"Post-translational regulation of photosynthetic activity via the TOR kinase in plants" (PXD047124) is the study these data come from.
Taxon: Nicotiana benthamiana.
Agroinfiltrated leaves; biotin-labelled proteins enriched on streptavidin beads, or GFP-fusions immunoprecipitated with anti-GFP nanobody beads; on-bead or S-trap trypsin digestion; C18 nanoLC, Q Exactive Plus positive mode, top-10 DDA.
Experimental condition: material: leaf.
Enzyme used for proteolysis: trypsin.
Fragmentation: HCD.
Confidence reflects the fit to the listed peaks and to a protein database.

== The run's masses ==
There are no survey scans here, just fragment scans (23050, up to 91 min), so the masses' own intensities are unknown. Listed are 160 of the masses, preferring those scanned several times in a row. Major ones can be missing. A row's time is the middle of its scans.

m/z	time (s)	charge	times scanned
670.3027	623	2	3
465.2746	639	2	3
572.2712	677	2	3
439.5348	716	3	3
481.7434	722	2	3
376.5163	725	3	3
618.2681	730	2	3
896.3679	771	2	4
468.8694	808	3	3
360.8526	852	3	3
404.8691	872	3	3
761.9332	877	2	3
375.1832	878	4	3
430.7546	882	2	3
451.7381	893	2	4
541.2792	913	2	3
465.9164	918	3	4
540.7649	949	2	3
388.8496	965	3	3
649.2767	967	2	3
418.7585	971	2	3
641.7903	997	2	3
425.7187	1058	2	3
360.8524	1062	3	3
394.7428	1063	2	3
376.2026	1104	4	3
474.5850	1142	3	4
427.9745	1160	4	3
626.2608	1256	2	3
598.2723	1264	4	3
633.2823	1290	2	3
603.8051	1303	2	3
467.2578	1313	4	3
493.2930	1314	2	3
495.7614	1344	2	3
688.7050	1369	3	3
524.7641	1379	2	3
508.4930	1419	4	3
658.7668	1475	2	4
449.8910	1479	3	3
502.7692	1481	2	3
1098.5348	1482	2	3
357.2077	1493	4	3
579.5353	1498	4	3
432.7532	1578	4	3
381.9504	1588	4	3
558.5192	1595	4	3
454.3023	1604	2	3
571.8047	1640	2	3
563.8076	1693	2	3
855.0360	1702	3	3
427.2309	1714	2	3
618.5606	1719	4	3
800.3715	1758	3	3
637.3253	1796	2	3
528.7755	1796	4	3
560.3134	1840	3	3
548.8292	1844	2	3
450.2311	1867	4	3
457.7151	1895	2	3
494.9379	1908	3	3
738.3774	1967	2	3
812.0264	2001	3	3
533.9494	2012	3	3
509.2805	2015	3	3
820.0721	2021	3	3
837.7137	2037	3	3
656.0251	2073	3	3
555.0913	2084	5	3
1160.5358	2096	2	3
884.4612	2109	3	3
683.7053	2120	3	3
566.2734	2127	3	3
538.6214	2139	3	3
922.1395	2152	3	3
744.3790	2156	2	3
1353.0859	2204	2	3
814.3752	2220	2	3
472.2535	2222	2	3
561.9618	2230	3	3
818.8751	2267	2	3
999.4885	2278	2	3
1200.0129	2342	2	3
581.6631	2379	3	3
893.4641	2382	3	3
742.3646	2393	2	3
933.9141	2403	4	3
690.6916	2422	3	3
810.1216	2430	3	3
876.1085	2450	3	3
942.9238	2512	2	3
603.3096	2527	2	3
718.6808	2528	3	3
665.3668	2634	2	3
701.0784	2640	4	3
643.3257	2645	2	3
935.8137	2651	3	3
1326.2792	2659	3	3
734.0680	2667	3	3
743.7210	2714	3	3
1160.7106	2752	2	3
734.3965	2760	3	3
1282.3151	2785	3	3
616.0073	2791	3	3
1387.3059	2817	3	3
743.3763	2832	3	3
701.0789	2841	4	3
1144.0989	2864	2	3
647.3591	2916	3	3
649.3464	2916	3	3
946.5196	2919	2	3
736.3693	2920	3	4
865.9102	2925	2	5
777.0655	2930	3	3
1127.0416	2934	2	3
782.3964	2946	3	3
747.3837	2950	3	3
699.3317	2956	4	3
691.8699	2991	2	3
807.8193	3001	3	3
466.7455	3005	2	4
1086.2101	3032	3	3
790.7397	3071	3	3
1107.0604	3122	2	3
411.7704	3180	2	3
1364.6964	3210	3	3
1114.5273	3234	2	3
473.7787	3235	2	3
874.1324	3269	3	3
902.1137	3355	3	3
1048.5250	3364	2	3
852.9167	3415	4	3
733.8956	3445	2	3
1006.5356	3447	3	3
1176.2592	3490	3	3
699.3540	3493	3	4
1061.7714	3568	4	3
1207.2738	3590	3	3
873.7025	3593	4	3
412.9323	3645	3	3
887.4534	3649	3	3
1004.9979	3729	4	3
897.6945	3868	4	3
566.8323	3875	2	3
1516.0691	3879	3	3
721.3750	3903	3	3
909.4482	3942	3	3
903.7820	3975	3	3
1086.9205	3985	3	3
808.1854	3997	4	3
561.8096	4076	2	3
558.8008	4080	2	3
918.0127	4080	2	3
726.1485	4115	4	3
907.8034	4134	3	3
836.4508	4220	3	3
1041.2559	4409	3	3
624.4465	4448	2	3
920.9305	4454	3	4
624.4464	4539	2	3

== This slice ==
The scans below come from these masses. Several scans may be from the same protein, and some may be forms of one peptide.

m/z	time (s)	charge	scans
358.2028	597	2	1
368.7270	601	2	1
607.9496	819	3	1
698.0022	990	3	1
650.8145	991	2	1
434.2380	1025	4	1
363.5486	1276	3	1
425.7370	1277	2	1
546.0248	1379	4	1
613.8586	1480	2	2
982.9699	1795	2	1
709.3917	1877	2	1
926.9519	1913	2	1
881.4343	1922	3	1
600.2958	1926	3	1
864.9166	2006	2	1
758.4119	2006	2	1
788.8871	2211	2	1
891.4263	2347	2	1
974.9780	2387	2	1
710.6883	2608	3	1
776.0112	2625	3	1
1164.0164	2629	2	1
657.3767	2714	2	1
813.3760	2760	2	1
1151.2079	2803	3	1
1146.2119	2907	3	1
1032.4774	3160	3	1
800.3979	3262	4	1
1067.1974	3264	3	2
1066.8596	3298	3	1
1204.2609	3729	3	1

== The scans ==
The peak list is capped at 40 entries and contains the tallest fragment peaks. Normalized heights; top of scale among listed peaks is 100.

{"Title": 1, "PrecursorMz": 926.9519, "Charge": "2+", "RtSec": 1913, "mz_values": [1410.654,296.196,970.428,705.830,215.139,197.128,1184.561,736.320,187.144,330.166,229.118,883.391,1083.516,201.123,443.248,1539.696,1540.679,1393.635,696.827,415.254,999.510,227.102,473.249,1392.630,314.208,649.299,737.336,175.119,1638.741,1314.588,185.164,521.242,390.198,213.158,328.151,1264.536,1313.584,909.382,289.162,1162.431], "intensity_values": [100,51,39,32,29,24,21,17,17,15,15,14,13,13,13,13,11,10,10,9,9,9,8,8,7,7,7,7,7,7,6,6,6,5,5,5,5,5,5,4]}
Proposed peptide: ITVEPETLSFSQMNEK
Assignment confidence: almost certain
Fragment assignments: 187.144 a2 | 197.128 b2-H2O | 201.123 internal-TV | 215.139 b2 | 227.102 internal-EP | 229.118 internal-VE | 296.196 b3-H2O | 314.208 b3 | 328.151 internal-PET | 330.166 internal-TVE | 390.198 y3 | 415.254 a4 | 443.248 b4 | 521.242 y4 | 649.299 y5 | 696.827 y12-H2O 2+ | 705.830 y12 2+ | 736.320 y6 | 883.391 y7 | 970.428 y8 | 1083.516 y9 | 1184.561 y10 | 1313.584 y11 | 1314.588 y11 isotope | 1392.630 y12-H2O | 1393.635 y12-NH3 | 1410.654 y12 | 1539.696 y13 | 1638.741 y14

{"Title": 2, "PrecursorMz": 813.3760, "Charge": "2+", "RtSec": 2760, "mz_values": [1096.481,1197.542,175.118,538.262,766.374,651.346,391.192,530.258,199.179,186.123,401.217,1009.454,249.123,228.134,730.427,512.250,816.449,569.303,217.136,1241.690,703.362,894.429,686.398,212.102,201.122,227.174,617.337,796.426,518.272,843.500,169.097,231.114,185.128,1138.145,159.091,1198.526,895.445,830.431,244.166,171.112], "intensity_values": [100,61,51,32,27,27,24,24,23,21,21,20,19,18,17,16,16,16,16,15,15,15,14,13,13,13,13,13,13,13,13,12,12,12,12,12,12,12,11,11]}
Proposed peptide: [Gln->pyro-Glu]-QGLFTSDQDLFTDR
Assignment confidence: almost certain
Fragment assignments: 171.112 internal-GL | 175.118 y1 | 231.114 internal-FT-H2O | 249.123 internal-FT | 391.192 y3 | 512.250 b5-H2O | 530.258 b5 | 538.262 y4 | 651.346 y5 | 766.374 y6 | 894.429 y7 | 1009.454 y8 | 1096.481 y9 | 1197.542 y10

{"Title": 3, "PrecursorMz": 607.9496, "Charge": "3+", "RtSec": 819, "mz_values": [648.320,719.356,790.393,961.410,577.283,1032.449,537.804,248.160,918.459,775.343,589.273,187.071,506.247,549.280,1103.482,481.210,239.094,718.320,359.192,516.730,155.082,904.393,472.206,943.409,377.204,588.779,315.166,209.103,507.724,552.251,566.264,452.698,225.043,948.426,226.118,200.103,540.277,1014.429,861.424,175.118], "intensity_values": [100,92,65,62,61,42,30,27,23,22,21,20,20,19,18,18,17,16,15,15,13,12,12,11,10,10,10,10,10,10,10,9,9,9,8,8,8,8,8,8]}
Proposed peptide: KETTEEGEGAAAAAEETK
Assignment confidence: almost certain
Fragment assignments: 187.071 internal-EG | 200.103 internal-GAA | 248.160 y2 | 359.192 b3 | 377.204 y3 | 452.698 b8 2+ | 472.206 b9-H2O 2+ | 481.210 b9 2+ | 506.247 y4 | 507.724 b10-H2O 2+ | 516.730 b10 2+ | 552.251 b11 2+ | 577.283 y5 | 589.273 b5 | 648.320 y6 | 718.320 b6 | 719.356 y7 | 775.343 b7 | 790.393 y8 | 861.424 y9 | 904.393 b8 | 918.459 y10 | 943.409 b9-H2O | 961.410 b9 | 1014.429 b10-H2O | 1032.449 b10 | 1103.482 b11

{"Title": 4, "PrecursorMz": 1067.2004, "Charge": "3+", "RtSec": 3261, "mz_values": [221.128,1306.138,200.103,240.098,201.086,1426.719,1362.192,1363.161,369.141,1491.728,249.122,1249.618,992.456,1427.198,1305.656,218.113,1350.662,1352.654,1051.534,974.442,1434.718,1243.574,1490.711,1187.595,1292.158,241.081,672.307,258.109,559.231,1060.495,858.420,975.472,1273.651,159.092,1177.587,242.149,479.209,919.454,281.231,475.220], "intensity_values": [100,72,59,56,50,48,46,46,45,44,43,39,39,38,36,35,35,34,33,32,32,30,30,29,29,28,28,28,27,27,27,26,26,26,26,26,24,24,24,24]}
Proposed peptide: TFTEEAEALLKEAIQEQM[Oxidation]DRFILQEQA with an M+2 precursor
Assignment confidence: about even
Fragment assignments: 200.103 y2-H2O | 201.086 y2-NH3 | 218.113 y2 | 221.128 a2 | 249.122 b2 | 475.220 y4 | 479.209 b4 | 974.442 b9-H2O | 992.456 b9 | 1305.656 b22 2+ | 1362.192 b23 2+ | 1490.711 b25 2+

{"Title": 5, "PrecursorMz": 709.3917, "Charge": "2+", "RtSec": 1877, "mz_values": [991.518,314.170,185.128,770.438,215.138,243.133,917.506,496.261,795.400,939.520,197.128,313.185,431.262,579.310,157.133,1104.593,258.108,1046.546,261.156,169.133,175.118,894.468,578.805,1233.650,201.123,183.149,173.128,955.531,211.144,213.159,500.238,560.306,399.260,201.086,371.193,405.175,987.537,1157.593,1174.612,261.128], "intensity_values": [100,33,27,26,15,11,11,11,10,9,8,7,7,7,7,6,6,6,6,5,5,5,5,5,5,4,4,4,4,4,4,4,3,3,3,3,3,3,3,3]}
Proposed peptide: IAQ[Deamidated]IPVSEAYLGR
Assignment confidence: highly likely
Fragment assignments: 157.133 a2 | 169.133 internal-PV-CO | 175.118 y1 | 183.149 internal-IP-CO | 185.128 b2 | 197.128 internal-PV | 201.086 internal-AQ[Deamidated] | 211.144 internal-IP | 215.138 internal-Q[Deamidated]I-CO | 243.133 internal-Q[Deamidated]I | 314.170 b3 | 496.261 y9 2+ | 795.400 y7 | 894.468 y8 | 991.518 y9 | 1104.593 y10 | 1233.650 y11

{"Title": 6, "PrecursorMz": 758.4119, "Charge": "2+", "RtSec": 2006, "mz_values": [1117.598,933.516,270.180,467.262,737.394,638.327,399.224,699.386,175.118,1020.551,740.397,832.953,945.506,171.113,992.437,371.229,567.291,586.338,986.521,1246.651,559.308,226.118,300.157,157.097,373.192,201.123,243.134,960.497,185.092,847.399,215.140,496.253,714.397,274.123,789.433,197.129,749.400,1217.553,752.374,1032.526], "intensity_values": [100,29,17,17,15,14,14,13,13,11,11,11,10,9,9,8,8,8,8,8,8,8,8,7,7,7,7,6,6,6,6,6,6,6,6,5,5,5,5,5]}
Proposed peptide: VGIEPSPVVAAFSSR
Assignment confidence: almost certain
Fragment assignments: 157.097 b2 | 171.113 internal-GI | 175.118 y1 | 185.092 internal-PS | 197.129 internal-PV | 215.140 internal-IE-CO | 243.134 internal-IE | 270.180 b3 | 300.157 internal-GIE | 371.229 a4 | 399.224 b4 | 467.262 y9 2+ | 496.253 y4 | 559.308 y11 2+ | 567.291 y5 | 638.327 y6 | 737.394 y7 | 749.400 p-H2O 2+ | 933.516 y9 | 1020.551 y10 | 1117.598 y11 | 1246.651 y12

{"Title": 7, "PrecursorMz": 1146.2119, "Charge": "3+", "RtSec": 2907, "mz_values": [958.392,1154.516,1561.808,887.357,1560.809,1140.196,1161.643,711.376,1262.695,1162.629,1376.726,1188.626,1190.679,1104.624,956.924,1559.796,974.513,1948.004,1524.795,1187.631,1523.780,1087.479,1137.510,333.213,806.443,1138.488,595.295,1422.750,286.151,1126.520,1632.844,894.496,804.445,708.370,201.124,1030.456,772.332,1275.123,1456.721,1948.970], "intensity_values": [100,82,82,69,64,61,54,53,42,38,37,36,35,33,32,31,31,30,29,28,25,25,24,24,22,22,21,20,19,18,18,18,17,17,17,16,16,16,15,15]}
Proposed peptide: SRPMEEDAPVK[Carbamyl]NEEEEFNTGPLSVLMMSVK
Assignment confidence: about even
Fragment assignments: 333.213 y3 | 595.295 y5 | 708.370 y6 | 894.496 y8 | 1104.624 y10 | 1138.488 b19 2+ | 1140.196 p-H2O 3+ | 1161.643 y11 | 1262.695 y12 | 1376.726 y13 | 1523.780 y14 | 1524.795 y14 isotope

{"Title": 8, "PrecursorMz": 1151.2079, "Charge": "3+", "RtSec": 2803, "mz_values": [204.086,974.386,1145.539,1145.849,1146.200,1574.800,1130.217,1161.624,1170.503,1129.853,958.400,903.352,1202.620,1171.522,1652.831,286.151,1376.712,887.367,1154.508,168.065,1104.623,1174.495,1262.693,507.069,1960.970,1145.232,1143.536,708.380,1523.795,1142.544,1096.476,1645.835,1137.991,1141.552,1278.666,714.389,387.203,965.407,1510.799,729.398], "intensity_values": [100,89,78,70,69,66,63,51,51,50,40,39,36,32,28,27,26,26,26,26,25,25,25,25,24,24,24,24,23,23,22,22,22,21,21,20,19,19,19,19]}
Proposed peptide: [Acetyl]-SRPM[Oxidation]EEDAPVKNEEEEFNTGPLSVLMMSVK
Assignment confidence: highly likely
Fragment assignments: 286.151 b2 | 708.380 y6 | 903.352 b7 | 974.386 b8 | 1104.623 y10 | 1141.552 y20 2+ | 1145.539 p-NH3 3+ | 1161.624 y11 | 1170.503 b10 | 1174.495 b20 2+ | 1262.693 y12 | 1376.712 y13 | 1523.795 y14 | 1652.831 y15

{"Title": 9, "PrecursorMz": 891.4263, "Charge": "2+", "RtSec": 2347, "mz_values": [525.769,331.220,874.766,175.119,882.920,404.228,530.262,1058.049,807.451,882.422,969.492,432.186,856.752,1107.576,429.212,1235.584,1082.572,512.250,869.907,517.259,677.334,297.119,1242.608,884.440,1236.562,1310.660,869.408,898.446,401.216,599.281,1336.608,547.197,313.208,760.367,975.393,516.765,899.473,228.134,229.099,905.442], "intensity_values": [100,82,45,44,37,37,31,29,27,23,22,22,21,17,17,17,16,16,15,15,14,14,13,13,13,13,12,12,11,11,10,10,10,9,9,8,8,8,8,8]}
Against scan 2, the neutral mass is about 156.10 Da heavier. Recurring here: scan 2's b5 and y1. Shifted by that mass: scan 2's y5 to 807.451 (y6 here).
Proposed peptide: [Gln->pyro-Glu]-QGLFTSDQDLFTDRR
Assignment confidence: almost certain
Fragment assignments: 175.119 y1 | 313.208 y2-H2O | 331.220 y2 | 401.216 a4 | 429.212 b4 | 512.250 b5-H2O | 516.765 y8-H2O 2+ | 517.259 y8-NH3 2+ | 525.769 y8 2+ | 530.262 b5 | 599.281 b6-H2O | 677.334 y11 2+ | 807.451 y6 | 882.422 p-H2O 2+ | 882.920 p-NH3 2+ | 905.442 y7-NH3 | 975.393 b9 | 1336.608 b12

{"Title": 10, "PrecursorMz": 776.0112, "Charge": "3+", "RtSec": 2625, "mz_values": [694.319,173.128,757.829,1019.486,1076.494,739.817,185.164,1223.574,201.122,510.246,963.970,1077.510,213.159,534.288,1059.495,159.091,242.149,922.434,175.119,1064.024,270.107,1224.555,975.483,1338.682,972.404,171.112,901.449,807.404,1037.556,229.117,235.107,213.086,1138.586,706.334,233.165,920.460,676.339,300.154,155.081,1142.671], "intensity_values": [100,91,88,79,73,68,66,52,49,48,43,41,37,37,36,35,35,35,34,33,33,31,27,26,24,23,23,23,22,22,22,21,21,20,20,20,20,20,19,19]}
Proposed peptide: FGGDTPYSFMFGPDIC[Carbamidomethyl]GTQTK
Assignment confidence: highly likely
Fragment assignments: 270.107 internal-GPD | 510.246 y9 2+ | 534.288 y5 | 694.319 y6 | 807.404 y7 | 922.434 y8 | 972.404 b9 | 1019.486 y9 | 1076.494 y10 | 1223.574 y11

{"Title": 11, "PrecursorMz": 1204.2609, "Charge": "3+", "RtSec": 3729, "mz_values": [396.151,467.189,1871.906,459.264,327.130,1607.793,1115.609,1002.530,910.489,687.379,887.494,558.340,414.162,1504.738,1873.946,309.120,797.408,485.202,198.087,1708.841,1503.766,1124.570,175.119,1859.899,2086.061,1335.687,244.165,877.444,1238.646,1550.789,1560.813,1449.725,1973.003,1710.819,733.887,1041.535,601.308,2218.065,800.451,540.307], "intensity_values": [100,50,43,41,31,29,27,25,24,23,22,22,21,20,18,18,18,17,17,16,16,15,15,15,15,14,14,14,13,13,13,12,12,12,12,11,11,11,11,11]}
Proposed peptide: [Gln->pyro-Glu]-QSQSAPLTVEEQIMTIYTGTNGYLDSLEVGQVR
Assignment confidence: almost certain
Fragment assignments: 175.119 y1 | 309.120 b3-H2O | 327.130 b3 | 396.151 b4-H2O | 414.162 b4 | 459.264 y4 | 467.189 b5-H2O | 485.202 b5 | 558.340 y5 | 687.379 y6 | 800.451 y7 | 877.444 b9-H2O | 887.494 y8 | 1002.530 y9 | 1115.609 y10 | 1335.687 y12 | 1449.725 y13 | 1550.789 y14 | 1607.793 y15 | 1708.841 y16 | 1871.906 y17 | 2086.061 y19

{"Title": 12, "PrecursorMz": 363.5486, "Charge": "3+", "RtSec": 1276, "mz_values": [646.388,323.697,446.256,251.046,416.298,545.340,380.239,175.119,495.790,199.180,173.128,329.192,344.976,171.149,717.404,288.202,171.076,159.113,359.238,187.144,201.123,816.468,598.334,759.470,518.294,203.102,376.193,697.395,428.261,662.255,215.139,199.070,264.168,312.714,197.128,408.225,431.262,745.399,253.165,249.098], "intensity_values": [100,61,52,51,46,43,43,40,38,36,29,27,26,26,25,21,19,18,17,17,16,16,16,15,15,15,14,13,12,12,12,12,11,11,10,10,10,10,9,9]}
Proposed peptide: ESLITELRK
Assignment confidence: almost certain
Fragment assignments: 199.070 b2-H2O | 264.168 y4-H2O 2+ | 323.697 y5 2+ | 380.239 y6 2+ | 416.298 y3 | 545.340 y4 | 646.388 y5 | 759.470 y6

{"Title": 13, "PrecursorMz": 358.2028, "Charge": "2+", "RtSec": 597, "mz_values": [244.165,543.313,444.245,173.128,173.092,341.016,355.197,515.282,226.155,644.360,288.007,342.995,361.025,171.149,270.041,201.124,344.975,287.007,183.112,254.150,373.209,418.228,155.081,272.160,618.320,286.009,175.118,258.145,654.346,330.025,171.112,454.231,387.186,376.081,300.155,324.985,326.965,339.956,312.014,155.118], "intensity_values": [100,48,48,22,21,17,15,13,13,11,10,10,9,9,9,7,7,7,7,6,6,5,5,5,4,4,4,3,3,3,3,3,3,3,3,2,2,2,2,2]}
Proposed peptide: ATVAEPK
Assignment confidence: almost certain
Fragment assignments: 155.081 b2-H2O | 171.112 internal-VA | 173.092 b2 | 173.128 internal-TV-CO | 183.112 internal-TV-H2O | 201.124 internal-TV | 226.155 y2-H2O | 244.165 y2 | 254.150 b3-H2O | 272.160 b3 | 300.155 internal-VAE | 355.197 y3-H2O | 373.209 y3 | 444.245 y4 | 454.231 b5-H2O | 543.313 y5 | 644.360 y6

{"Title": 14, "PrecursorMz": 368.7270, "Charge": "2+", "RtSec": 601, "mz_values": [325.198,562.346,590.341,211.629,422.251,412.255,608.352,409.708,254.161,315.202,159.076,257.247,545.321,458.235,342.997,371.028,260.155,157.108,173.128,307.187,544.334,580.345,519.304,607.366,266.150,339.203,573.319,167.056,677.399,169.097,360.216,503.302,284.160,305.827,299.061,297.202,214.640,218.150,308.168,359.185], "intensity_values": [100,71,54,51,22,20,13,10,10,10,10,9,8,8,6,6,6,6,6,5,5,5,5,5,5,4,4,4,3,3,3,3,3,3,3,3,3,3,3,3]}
Proposed peptide: RPAPPAK
Assignment confidence: almost certain
Fragment assignments: 169.097 internal-PA | 211.629 b4 2+ | 218.150 y2 | 254.161 b2 | 260.155 b5 2+ | 266.150 internal-PAP | 297.202 a3 | 307.187 b3-H2O | 308.168 b3-NH3 | 315.202 y3 | 325.198 b3 | 360.216 p-NH3 2+ | 412.255 y4 | 422.251 b4 | 519.304 b5 | 562.346 a6 | 573.319 b6-NH3 | 580.345 y6 | 590.341 b6

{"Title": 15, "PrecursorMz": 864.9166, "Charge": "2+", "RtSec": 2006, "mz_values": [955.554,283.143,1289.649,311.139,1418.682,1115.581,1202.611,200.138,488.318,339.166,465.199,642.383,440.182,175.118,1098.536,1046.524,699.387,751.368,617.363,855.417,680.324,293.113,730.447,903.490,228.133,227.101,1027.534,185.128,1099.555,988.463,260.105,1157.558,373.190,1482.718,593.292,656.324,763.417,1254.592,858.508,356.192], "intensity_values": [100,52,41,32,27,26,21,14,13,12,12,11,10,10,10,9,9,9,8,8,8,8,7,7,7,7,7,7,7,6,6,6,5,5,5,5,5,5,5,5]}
Proposed peptide: FYESSC[Carbamidomethyl]PQLESIIR
Assignment confidence: almost certain
Fragment assignments: 175.118 y1 | 283.143 a2 | 293.113 internal-YE | 311.139 b2 | 440.182 b3 | 488.318 y4 | 593.292 y10-NH3 2+ | 617.363 y5 | 730.447 y6 | 858.508 y7 | 955.554 y8 | 1115.581 y9 | 1202.611 y10 | 1289.649 y11 | 1418.682 y12

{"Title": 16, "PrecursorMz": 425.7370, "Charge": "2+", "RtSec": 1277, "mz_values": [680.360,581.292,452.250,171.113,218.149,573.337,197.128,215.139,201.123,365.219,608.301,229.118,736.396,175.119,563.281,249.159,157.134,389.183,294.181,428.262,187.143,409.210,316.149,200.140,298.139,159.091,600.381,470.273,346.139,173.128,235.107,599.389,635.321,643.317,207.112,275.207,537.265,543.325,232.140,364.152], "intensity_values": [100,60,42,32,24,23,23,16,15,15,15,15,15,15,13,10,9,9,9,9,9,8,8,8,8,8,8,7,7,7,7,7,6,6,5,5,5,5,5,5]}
Proposed peptide: GIVESFAK
Assignment confidence: almost certain
Fragment assignments: 171.113 b2 | 200.140 y2-H2O | 201.123 y2-NH3 | 207.112 internal-SF-CO | 218.149 y2 | 229.118 internal-VE | 235.107 internal-SF | 298.139 internal-VES-H2O | 316.149 internal-VES | 346.139 internal-ESF-H2O | 364.152 internal-ESF | 365.219 y3 | 452.250 y4 | 563.281 y5-H2O | 581.292 y5 | 680.360 y6

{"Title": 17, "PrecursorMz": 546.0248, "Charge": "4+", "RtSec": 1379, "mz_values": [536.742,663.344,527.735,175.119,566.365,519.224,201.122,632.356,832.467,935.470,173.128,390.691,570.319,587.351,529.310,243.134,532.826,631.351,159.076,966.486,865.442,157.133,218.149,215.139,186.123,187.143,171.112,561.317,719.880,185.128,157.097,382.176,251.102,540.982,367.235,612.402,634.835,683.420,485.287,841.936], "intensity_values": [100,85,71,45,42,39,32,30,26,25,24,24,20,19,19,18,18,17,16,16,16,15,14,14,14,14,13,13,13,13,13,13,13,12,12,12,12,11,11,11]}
Proposed peptide: IADAEENLGESEVREAHLAK
Assignment confidence: highly likely
Fragment assignments: 157.133 a2 | 185.128 b2 | 201.122 y2-NH3 | 218.149 y2 | 561.317 y10-H2O 2+ | 570.319 y10 2+ | 634.835 y11 2+ | 663.344 y12 2+ | 719.880 y13 2+

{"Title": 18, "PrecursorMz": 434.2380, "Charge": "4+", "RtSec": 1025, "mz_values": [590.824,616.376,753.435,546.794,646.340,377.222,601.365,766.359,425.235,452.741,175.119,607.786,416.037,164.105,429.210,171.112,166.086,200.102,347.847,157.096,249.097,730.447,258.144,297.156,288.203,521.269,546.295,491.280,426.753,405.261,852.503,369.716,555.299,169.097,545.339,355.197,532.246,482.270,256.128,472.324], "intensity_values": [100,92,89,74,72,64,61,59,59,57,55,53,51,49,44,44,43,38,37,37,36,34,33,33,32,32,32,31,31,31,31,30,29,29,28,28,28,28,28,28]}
Proposed peptide: VASPAQAQEVHAELRK
Assignment confidence: almost certain
Fragment assignments: 169.097 internal-PA | 171.112 b2 | 200.102 internal-AQ | 256.128 internal-ASP | 258.144 b3 | 297.156 internal-PAQ | 355.197 b4 | 377.222 y6 2+ | 426.753 y7 2+ | 482.270 y8-H2O 2+ | 491.280 y8 2+ | 545.339 y4 | 546.295 y9-H2O 2+ | 546.794 y9-NH3 2+ | 590.824 y10 2+ | 616.376 y5 | 646.340 y11-NH3 2+ | 753.435 y6 | 852.503 y7

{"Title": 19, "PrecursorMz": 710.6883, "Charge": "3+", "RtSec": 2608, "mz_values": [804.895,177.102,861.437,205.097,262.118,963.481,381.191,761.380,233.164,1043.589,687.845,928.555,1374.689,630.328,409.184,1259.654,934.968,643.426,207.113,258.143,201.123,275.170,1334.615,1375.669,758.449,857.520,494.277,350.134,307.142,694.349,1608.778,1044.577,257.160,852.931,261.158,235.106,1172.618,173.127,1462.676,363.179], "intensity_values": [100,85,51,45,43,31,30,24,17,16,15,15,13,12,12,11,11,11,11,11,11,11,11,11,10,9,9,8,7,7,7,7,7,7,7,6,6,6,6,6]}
Proposed peptide: GFGFISFDSEDAVDRVLQK
Assignment confidence: almost certain
Fragment assignments: 173.127 internal-IS-CO | 177.102 a2 | 201.123 internal-IS | 205.097 b2 | 207.113 internal-SF-CO | 233.164 internal-FI-CO | 235.106 internal-SF | 257.160 y2-H2O | 258.143 y2-NH3 | 261.158 internal-FI | 262.118 b3 | 275.170 y2 | 350.134 internal-SFD | 381.191 a4 | 409.184 b4 | 630.328 y11 2+ | 643.426 y5 | 687.845 y12 2+ | 758.449 y6 | 761.380 y13 2+ | 804.895 y14 2+ | 852.931 y15-NH3 2+ | 857.520 y7 | 861.437 y15 2+ | 928.555 y8 | 934.968 y16 2+ | 963.481 y17 2+ | 1043.589 y9 | 1172.618 y10 | 1259.654 y11 | 1374.689 y12 | 1608.778 y14

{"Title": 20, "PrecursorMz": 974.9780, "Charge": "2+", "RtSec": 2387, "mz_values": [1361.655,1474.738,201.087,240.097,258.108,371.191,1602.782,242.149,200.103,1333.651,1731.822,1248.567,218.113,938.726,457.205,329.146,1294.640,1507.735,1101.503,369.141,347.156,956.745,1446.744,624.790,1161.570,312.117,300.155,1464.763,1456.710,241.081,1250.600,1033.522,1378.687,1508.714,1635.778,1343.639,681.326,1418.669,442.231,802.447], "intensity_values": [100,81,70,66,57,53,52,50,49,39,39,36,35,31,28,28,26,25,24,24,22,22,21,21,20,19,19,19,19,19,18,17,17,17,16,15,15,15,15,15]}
Proposed peptide: EAIQEQMDRFILQEQA
Assignment confidence: almost certain
Fragment assignments: 200.103 y2-H2O | 201.087 b2 | 218.113 y2 | 240.097 internal-QE-H2O | 242.149 internal-IQ | 258.108 internal-QE | 329.146 y3-H2O | 347.156 y3 | 371.191 internal-IQE | 442.231 b4 | 457.205 y4-H2O | 624.790 b10 2+ | 681.326 b11 2+ | 1101.503 b9 | 1248.567 b10 | 1250.600 y10 | 1333.651 a11 | 1343.639 b11-H2O | 1361.655 b11 | 1378.687 y11 | 1446.744 a12 | 1456.710 b12-H2O | 1474.738 b12 | 1507.735 y12 | 1602.782 b13 | 1635.778 y13 | 1731.822 b14

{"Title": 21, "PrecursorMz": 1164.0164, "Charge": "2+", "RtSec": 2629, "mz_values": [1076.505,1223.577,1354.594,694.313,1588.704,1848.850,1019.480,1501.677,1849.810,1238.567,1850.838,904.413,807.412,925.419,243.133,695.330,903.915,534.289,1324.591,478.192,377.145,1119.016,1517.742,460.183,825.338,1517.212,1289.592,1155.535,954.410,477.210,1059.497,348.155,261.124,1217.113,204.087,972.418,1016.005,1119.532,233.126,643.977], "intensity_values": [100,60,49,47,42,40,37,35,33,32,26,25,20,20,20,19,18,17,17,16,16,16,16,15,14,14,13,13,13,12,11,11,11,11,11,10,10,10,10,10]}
Proposed peptide: FGGDTPYSFMFGPDIC[Carbamidomethyl]GTQTK with an M+1 precursor
Assignment confidence: almost certain
Fragment assignments: 233.126 internal-PY-CO | 261.124 internal-PY | 348.155 internal-PYS | 377.145 b4 | 460.183 b5-H2O | 478.192 b5 | 534.289 y5 | 694.313 y6 | 807.412 y7 | 825.338 b8 | 904.413 y8-H2O | 954.410 b9-H2O | 972.418 b9 | 1019.480 y9 | 1059.497 y10-NH3 | 1076.505 y10 | 1223.577 y11 | 1354.594 y12 | 1501.677 y13 | 1588.704 y14 | 1848.850 y16

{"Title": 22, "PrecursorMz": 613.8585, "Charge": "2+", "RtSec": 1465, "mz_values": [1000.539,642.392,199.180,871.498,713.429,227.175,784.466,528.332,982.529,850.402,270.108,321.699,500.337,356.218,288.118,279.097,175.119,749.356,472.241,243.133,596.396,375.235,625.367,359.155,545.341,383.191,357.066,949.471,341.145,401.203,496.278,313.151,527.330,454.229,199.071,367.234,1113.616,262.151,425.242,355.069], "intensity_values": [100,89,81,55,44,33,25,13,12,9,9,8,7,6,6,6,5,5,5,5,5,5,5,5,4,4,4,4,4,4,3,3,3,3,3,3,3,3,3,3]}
Proposed peptide: LIESAAPGIISR
Assignment confidence: almost certain
Fragment assignments: 175.119 y1 | 199.180 a2 | 227.175 b2 | 243.133 internal-IE | 262.151 y2 | 270.108 internal-ESA-H2O | 288.118 internal-ESA | 321.699 y6 2+ | 356.218 b3 | 359.155 internal-ESAA | 375.235 y3 | 401.203 internal-IESA | 425.242 b4-H2O | 496.278 b5-H2O | 527.330 y5-H2O | 545.341 y5 | 625.367 y6-NH3 | 642.392 y6 | 713.429 y7 | 784.466 y8 | 871.498 y9 | 982.529 y10-H2O | 1000.539 y10 | 1113.616 y11

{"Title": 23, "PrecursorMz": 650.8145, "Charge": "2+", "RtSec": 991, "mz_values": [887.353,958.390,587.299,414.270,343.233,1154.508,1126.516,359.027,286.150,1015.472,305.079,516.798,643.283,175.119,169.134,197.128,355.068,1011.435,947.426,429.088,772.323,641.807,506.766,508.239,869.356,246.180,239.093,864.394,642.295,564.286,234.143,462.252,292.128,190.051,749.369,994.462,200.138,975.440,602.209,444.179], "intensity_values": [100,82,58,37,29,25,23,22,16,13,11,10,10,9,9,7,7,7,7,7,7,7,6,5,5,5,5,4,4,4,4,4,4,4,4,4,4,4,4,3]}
Proposed peptide: [Acetyl]-SRPMEEDAPVK
Assignment confidence: almost certain
Fragment assignments: 169.134 internal-PV-CO | 197.128 internal-PV | 246.180 y2 | 286.150 b2 | 343.233 y3 | 414.270 y4 | 444.179 b7 2+ | 508.239 y9 2+ | 602.209 internal-PMEED | 641.807 p-H2O 2+ | 642.295 p-NH3 2+ | 643.283 b5 | 772.323 b6 | 887.353 b7 | 958.390 b8 | 1015.472 y9 | 1126.516 a10 | 1154.508 b10

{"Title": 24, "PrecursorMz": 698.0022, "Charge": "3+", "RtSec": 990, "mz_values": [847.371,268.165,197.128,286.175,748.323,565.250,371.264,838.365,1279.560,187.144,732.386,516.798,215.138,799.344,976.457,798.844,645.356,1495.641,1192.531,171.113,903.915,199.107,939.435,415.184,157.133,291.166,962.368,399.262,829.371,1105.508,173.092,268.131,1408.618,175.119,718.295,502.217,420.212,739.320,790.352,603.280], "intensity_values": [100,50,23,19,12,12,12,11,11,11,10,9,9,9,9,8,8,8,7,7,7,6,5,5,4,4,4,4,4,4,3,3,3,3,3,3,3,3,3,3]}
Proposed peptide: LTALPTSESSEEDSPKEGSK
Assignment confidence: almost certain
Fragment assignments: 171.113 internal-PT-CO | 173.092 internal-TA | 187.144 a2 | 197.128 b2-H2O | 199.107 internal-PT | 215.138 b2 | 268.165 b3-H2O | 286.175 b3 | 291.166 y3 | 371.264 a4 | 399.262 b4 | 415.184 internal-PTSE | 420.212 y4 | 502.217 internal-PTSES | 645.356 y6 | 732.386 y7 | 739.320 y14-H2O 2+ | 748.323 y14 2+ | 798.844 y15 2+ | 799.344 y15 2+ isotope | 838.365 y16-H2O 2+ | 847.371 y16 2+ | 903.915 y17 2+ | 939.435 y18 2+ | 976.457 y9 | 1105.508 y10 | 1192.531 y11 | 1279.560 y12 | 1408.618 y13 | 1495.641 y14

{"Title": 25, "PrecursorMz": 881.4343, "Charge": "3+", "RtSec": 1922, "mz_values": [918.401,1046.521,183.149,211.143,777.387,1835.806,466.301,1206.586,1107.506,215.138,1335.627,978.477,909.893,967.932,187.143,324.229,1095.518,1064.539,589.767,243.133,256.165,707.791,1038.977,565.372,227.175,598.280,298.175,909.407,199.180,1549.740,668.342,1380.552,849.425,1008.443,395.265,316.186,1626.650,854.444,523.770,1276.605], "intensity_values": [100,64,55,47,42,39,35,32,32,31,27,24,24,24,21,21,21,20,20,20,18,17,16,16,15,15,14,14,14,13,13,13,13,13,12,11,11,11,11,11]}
Proposed peptide: LEPIIAAVPLSSAENEDSYNHSSAK
Assignment confidence: highly likely
Fragment assignments: 215.138 a2 | 243.133 b2 | 256.165 internal-IAA | 298.175 internal-PLS | 324.229 internal-PII | 395.265 internal-PIIA | 466.301 internal-PIIAA | 565.372 internal-PIIAAV | 909.407 y17-H2O 2+ | 909.893 y17-NH3 2+ | 918.401 y17 2+ | 967.932 y18 2+ | 1008.443 y9 | 1038.977 y20 2+ | 1095.518 y21 2+ | 1380.552 y12 | 1835.806 y17

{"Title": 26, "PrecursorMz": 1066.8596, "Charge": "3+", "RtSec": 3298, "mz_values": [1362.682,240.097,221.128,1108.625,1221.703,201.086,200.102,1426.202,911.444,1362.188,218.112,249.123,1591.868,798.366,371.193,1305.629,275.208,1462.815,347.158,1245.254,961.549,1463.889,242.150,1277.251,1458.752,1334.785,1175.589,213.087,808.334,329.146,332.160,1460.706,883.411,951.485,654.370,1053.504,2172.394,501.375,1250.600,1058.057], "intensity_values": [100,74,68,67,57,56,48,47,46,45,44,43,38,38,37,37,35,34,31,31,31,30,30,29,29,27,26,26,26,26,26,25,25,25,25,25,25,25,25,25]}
Proposed peptide: TFTEEAEALLKEAIQEQM[Oxidation]DRFILQEQA with an M+1 precursor
Assignment confidence: highly likely
Fragment assignments: 200.102 y2-H2O | 201.086 y2-NH3 | 218.112 y2 | 221.128 a2 | 249.123 b2 | 329.146 y3-H2O | 332.160 b3-H2O | 347.158 y3 | 371.193 internal-IQE | 808.334 b7 | 1305.629 b22 2+ | 1362.188 b23 2+ | 1362.682 b12 | 1426.202 b24 2+

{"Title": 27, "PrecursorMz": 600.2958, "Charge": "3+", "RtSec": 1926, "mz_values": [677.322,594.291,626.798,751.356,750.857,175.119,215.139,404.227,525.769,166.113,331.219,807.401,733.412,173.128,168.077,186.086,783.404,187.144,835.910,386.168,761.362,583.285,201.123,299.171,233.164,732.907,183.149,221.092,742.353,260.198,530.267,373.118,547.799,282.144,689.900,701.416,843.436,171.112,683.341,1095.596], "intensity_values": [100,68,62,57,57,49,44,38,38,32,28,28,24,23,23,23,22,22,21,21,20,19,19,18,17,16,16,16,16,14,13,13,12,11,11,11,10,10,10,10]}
Against scan 9, this peptide measures about 17.03 Da heavier. The peaks in common include scan 9's y1, y2, y8 2+ and y11 2+.
Proposed peptide: QGLFTSDQDLFTDRR
Assignment confidence: almost certain
Fragment assignments: 166.113 y2 2+ | 168.077 b2-H2O | 171.112 internal-GL | 175.119 y1 | 186.086 b2 | 282.144 b3-NH3 | 299.171 b3 | 331.219 y2 | 404.227 y6 2+ | 525.769 y8 2+ | 583.285 y9 2+ | 594.291 p-H2O 3+ | 626.798 y10 2+ | 677.322 y11 2+ | 750.857 y12 2+ | 751.356 y12 2+ isotope | 807.401 y13 2+ | 835.910 y14 2+

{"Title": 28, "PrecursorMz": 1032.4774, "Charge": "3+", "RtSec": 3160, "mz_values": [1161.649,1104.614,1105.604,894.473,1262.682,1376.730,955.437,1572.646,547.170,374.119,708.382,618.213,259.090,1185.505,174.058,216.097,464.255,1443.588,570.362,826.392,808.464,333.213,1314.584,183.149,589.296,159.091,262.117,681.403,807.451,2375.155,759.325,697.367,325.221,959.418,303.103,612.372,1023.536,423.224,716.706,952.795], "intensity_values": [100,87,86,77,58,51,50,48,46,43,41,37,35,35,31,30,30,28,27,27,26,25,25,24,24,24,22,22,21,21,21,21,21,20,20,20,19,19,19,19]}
Against scan 8, this peptide measures about 356.19 Da lighter. Shared peaks include scan 8's y6, y10, y11, y12 and y13. Shifted by that mass: that scan's b7 to 547.170 (b4 here).
Proposed peptide: [Acetyl]-MEEDAPVKNEEEEFNTGPLSVLMMSVK
Assignment confidence: almost certain
Fragment assignments: 174.058 b1 | 216.097 internal-NT | 262.117 internal-FN | 303.103 b2 | 325.221 internal-PVK | 333.213 y3 | 374.119 internal-EED | 464.255 y4 | 547.170 b4 | 618.213 b5 | 708.382 y6 | 807.451 y7 | 894.473 y8 | 1104.614 y10 | 1161.649 y11 | 1185.505 b10 | 1262.682 y12 | 1376.730 y13 | 1443.588 b12 | 1572.646 b13

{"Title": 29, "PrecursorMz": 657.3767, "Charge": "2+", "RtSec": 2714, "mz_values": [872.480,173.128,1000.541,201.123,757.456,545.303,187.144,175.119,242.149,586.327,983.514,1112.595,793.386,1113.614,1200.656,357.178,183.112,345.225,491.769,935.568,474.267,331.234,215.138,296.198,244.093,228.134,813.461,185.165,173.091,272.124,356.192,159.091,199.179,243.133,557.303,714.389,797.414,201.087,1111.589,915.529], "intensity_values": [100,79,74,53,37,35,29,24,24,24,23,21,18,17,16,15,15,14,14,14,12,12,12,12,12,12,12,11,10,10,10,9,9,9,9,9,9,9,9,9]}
Proposed peptide: LSIQDVIAEAVR
Assignment confidence: almost certain
Fragment assignments: 173.091 internal-AE-CO | 173.128 a2 | 175.119 y1 | 183.112 b2-H2O | 201.087 internal-AE | 201.123 b2 | 242.149 internal-IQ | 244.093 internal-QD | 272.124 internal-AEA | 296.198 b3-H2O | 345.225 y3 | 357.178 internal-IQD | 474.267 y4 | 491.769 y9-H2O 2+ | 545.303 y5 | 757.456 y7 | 872.480 y8 | 983.514 y9-NH3 | 1000.541 y9 | 1113.614 y10 | 1200.656 y11

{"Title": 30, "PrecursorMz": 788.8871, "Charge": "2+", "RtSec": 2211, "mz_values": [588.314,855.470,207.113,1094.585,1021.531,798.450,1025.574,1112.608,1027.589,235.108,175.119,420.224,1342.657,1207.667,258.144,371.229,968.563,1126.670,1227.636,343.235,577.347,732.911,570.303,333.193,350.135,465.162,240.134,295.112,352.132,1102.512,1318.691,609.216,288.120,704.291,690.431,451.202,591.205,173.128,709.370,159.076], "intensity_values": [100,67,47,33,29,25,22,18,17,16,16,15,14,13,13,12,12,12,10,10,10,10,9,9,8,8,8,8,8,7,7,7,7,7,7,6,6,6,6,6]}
Proposed peptide: SFDDSGLGPIPASWK
Assignment confidence: almost certain
Fragment assignments: 159.076 internal-AS | 207.113 a2 | 235.108 b2 | 240.134 internal-SGL-H2O | 258.144 internal-SGL | 333.193 y2 | 350.135 b3 | 420.224 y3 | 465.162 b4 | 570.303 y5-H2O | 588.314 y5 | 591.205 b6-H2O | 609.216 b6 | 704.291 b7-H2O | 798.450 y7 | 855.470 y8 | 968.563 y9 | 1025.574 y10 | 1112.608 y11 | 1227.636 y12 | 1342.657 y13

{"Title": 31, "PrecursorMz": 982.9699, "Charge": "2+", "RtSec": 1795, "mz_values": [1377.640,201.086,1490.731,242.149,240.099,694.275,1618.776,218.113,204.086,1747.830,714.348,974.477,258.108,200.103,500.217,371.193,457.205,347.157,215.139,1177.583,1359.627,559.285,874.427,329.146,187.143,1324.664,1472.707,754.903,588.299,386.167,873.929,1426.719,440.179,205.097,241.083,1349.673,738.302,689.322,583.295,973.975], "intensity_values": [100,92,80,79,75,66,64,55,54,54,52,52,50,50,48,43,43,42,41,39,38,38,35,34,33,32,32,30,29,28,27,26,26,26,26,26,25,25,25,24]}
Compared with scan 20, the neutral mass is about 15.98 Da heavier. Shared peaks include that scan's b2, y2 and y3. Shifted by that mass, divided by the ion's charge: that scan's b11 to 1377.640, b11 2+ to 689.322, b12 to 1490.731, b13 to 1618.776, b14 to 1747.830.
Proposed peptide: EAIQEQM[Oxidation]DRFILQEQA
Assignment confidence: highly likely
Fragment assignments: 200.103 y2-H2O | 201.086 b2 | 218.113 y2 | 240.099 internal-QE-H2O | 242.149 internal-IQ | 258.108 internal-QE | 329.146 y3-H2O | 347.157 y3 | 371.193 internal-IQE | 386.167 internal-QEQ | 457.205 y4-H2O | 588.299 y5 | 689.322 b11 2+ | 873.929 y14-H2O 2+ | 874.427 b14 2+ | 973.975 p-H2O 2+ | 974.477 p-H2O 2+ isotope | 1359.627 b11-H2O | 1377.640 b11 | 1472.707 b12-H2O | 1490.731 b12 | 1618.776 b13 | 1747.830 b14

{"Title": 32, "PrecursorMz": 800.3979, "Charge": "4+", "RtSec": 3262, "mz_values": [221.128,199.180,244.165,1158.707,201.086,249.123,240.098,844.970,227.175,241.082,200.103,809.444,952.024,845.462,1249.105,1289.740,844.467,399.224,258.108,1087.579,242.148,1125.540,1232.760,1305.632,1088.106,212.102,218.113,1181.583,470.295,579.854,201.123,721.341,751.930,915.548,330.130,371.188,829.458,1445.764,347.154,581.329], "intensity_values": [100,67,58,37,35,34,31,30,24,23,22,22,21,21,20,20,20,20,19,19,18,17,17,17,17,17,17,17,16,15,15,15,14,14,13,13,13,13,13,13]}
Proposed peptide: TFTEEAEALLKEAIQEQM[Oxidation]DRFILQEQA with an M+1 precursor
Assignment confidence: about even
Fragment assignments: 200.103 y2-H2O | 201.086 y2-NH3 | 218.113 y2 | 221.128 a2 | 249.123 b2 | 330.130 y3-NH3 | 347.154 y3 | 371.188 internal-IQE | 1249.105 b21 2+ | 1305.632 b22 2+

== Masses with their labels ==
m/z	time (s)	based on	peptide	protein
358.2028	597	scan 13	ATVAEPK	Histone deacetylase HDT1-like (A0A1U7VDX6)
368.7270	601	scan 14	RPAPPAK	Histone deacetylase HDT1-like (A0A1U7VDX6)
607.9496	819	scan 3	KETTEEGEGAAAAAEETK	40S ribosomal protein S8 (A0A1U7WX54)
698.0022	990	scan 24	LTALPTSESSEEDSPKEGSK	Uncharacterized protein LOC104229142 (A0A1U7X0P0)
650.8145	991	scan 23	[Acetyl]-SRPMEEDAPVK	Small nuclear ribonucleoprotein Sm D2 (A0A1U7YIG9)
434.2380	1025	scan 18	VASPAQAQEVHAELRK	Triosephosphate isomerase, cytosolic (A0A1U7XMH5)
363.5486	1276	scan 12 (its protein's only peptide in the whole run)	ESLITELRK	Uncharacterized protein LOC104242570 isoform X1 (A0A1U7XYF4) (rests on one peptide)
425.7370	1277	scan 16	GIVESFAK	Peroxidase (A0A1U7XRM6)
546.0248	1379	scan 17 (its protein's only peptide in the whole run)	IADAEENLGESEVREAHLAK	26S proteasome regulatory subunit RPN7 (A0A1U7WT12) (rests on one peptide)
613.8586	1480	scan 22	LIESAAPGIISR	atpA
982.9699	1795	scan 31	EAIQEQM[Oxidation]DRFILQEQA	atpA
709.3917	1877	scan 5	IAQ[Deamidated]IPVSEAYLGR	atpA
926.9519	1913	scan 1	ITVEPETLSFSQMNEK	SBT4 (A0A7M1I5Z9)
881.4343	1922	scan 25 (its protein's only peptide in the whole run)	LEPIIAAVPLSSAENEDSYNHSSAK	AT-hook motif nuclear-localized protein (A0A1U7WTX4) (rests on one peptide)
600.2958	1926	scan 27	QGLFTSDQDLFTDRR	Peroxidase (A0A1U7XRM6)
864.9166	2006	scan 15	FYESSC[Carbamidomethyl]PQLESIIR	Peroxidase (A0A1U7XRM6)
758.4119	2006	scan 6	VGIEPSPVVAAFSSR	SBT4 (A0A7M1I5Z9)
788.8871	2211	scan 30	SFDDSGLGPIPASWK	SBT4 (A0A7M1I5Z9)
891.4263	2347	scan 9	[Gln->pyro-Glu]-QGLFTSDQDLFTDRR	Peroxidase (A0A1U7XRM6)
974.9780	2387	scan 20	EAIQEQMDRFILQEQA	atpA
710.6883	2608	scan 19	GFGFISFDSEDAVDRVLQK	Heterogeneous nuclear ribonucleoprotein 1-like (A0A1U7VBL5)
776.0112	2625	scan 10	FGGDTPYSFMFGPDIC[Carbamidomethyl]GTQTK	Calreticulin (A0A1U7XIC5)
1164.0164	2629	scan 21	FGGDTPYSFMFGPDIC[Carbamidomethyl]GTQTK with an M+1 precursor	Calreticulin (A0A1U7XIC5)
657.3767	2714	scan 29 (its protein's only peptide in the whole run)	LSIQDVIAEAVR	Protein EXORDIUM-like 5 (A0A1U7WWN0) (rests on one peptide)
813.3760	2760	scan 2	[Gln->pyro-Glu]-QGLFTSDQDLFTDR	Peroxidase (A0A1U7XRM6)
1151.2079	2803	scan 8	[Acetyl]-SRPM[Oxidation]EEDAPVKNEEEEFNTGPLSVLMMSVK	Small nuclear ribonucleoprotein Sm D2 (A0A1U7YIG9)
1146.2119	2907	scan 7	SRPMEEDAPVK[Carbamyl]NEEEEFNTGPLSVLMMSVK (only a guess)	Small nuclear ribonucleoprotein Sm D2 (A0A1U7YIG9), if the peptide is right
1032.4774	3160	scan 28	[Acetyl]-MEEDAPVKNEEEEFNTGPLSVLMMSVK	Small nuclear ribonucleoprotein Sm D2 (A0A1U7YIG9)
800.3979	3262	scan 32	TFTEEAEALLKEAIQEQM[Oxidation]DRFILQEQA with an M+1 precursor (uncertain)	atpA, if the peptide is right
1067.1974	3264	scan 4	TFTEEAEALLKEAIQEQM[Oxidation]DRFILQEQA with an M+2 precursor (uncertain)	atpA, if the peptide is right
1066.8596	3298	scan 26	TFTEEAEALLKEAIQEQM[Oxidation]DRFILQEQA with an M+1 precursor	atpA
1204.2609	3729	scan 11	[Gln->pyro-Glu]-QSQSAPLTVEEQIMTIYTGTNGYLDSLEVGQVR	atpA

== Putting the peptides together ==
- Scans 1, 6 and 30: 3 peptides of SBT4 (A0A7M1I5Z9, Nicotiana benthamiana). These scans cover residues 145-159, 475-489 and 709-724 of its 765 residues.
- Scans 2, 9, 15, 16 and 27: 4 peptides of Peroxidase (LOC104240419, A0A1U7XRM6, Nicotiana sylvestris). These scans cover residues 39-52, 269-283 and 286-293 of its 352 residues.
- Scans 5, 11, 20, 22, 26 and 31: 5 peptides of ATP synthase subunit alpha, chloroplastic (atpA, Q3C1H4, Nicotiana sylvestris). These scans cover residues 95-107, 129-140, 423-455 and 481-507 of its 507 residues. Scans 4 and 32 may belong here too.
- Scans 8, 23 and 28: 3 peptides of Small nuclear ribonucleoprotein Sm D2 (LOC104247417, A0A1U7YIG9, Nicotiana sylvestris). These scans cover residues 2-31 of its 108 residues. Scan 7 may belong here too.
- Scans 13 and 14: 2 peptides of Histone deacetylase HDT1-like (LOC104212464, A0A1U7VDX6, Nicotiana sylvestris). These scans cover residues 147-153 and 213-219 of its 295 residues.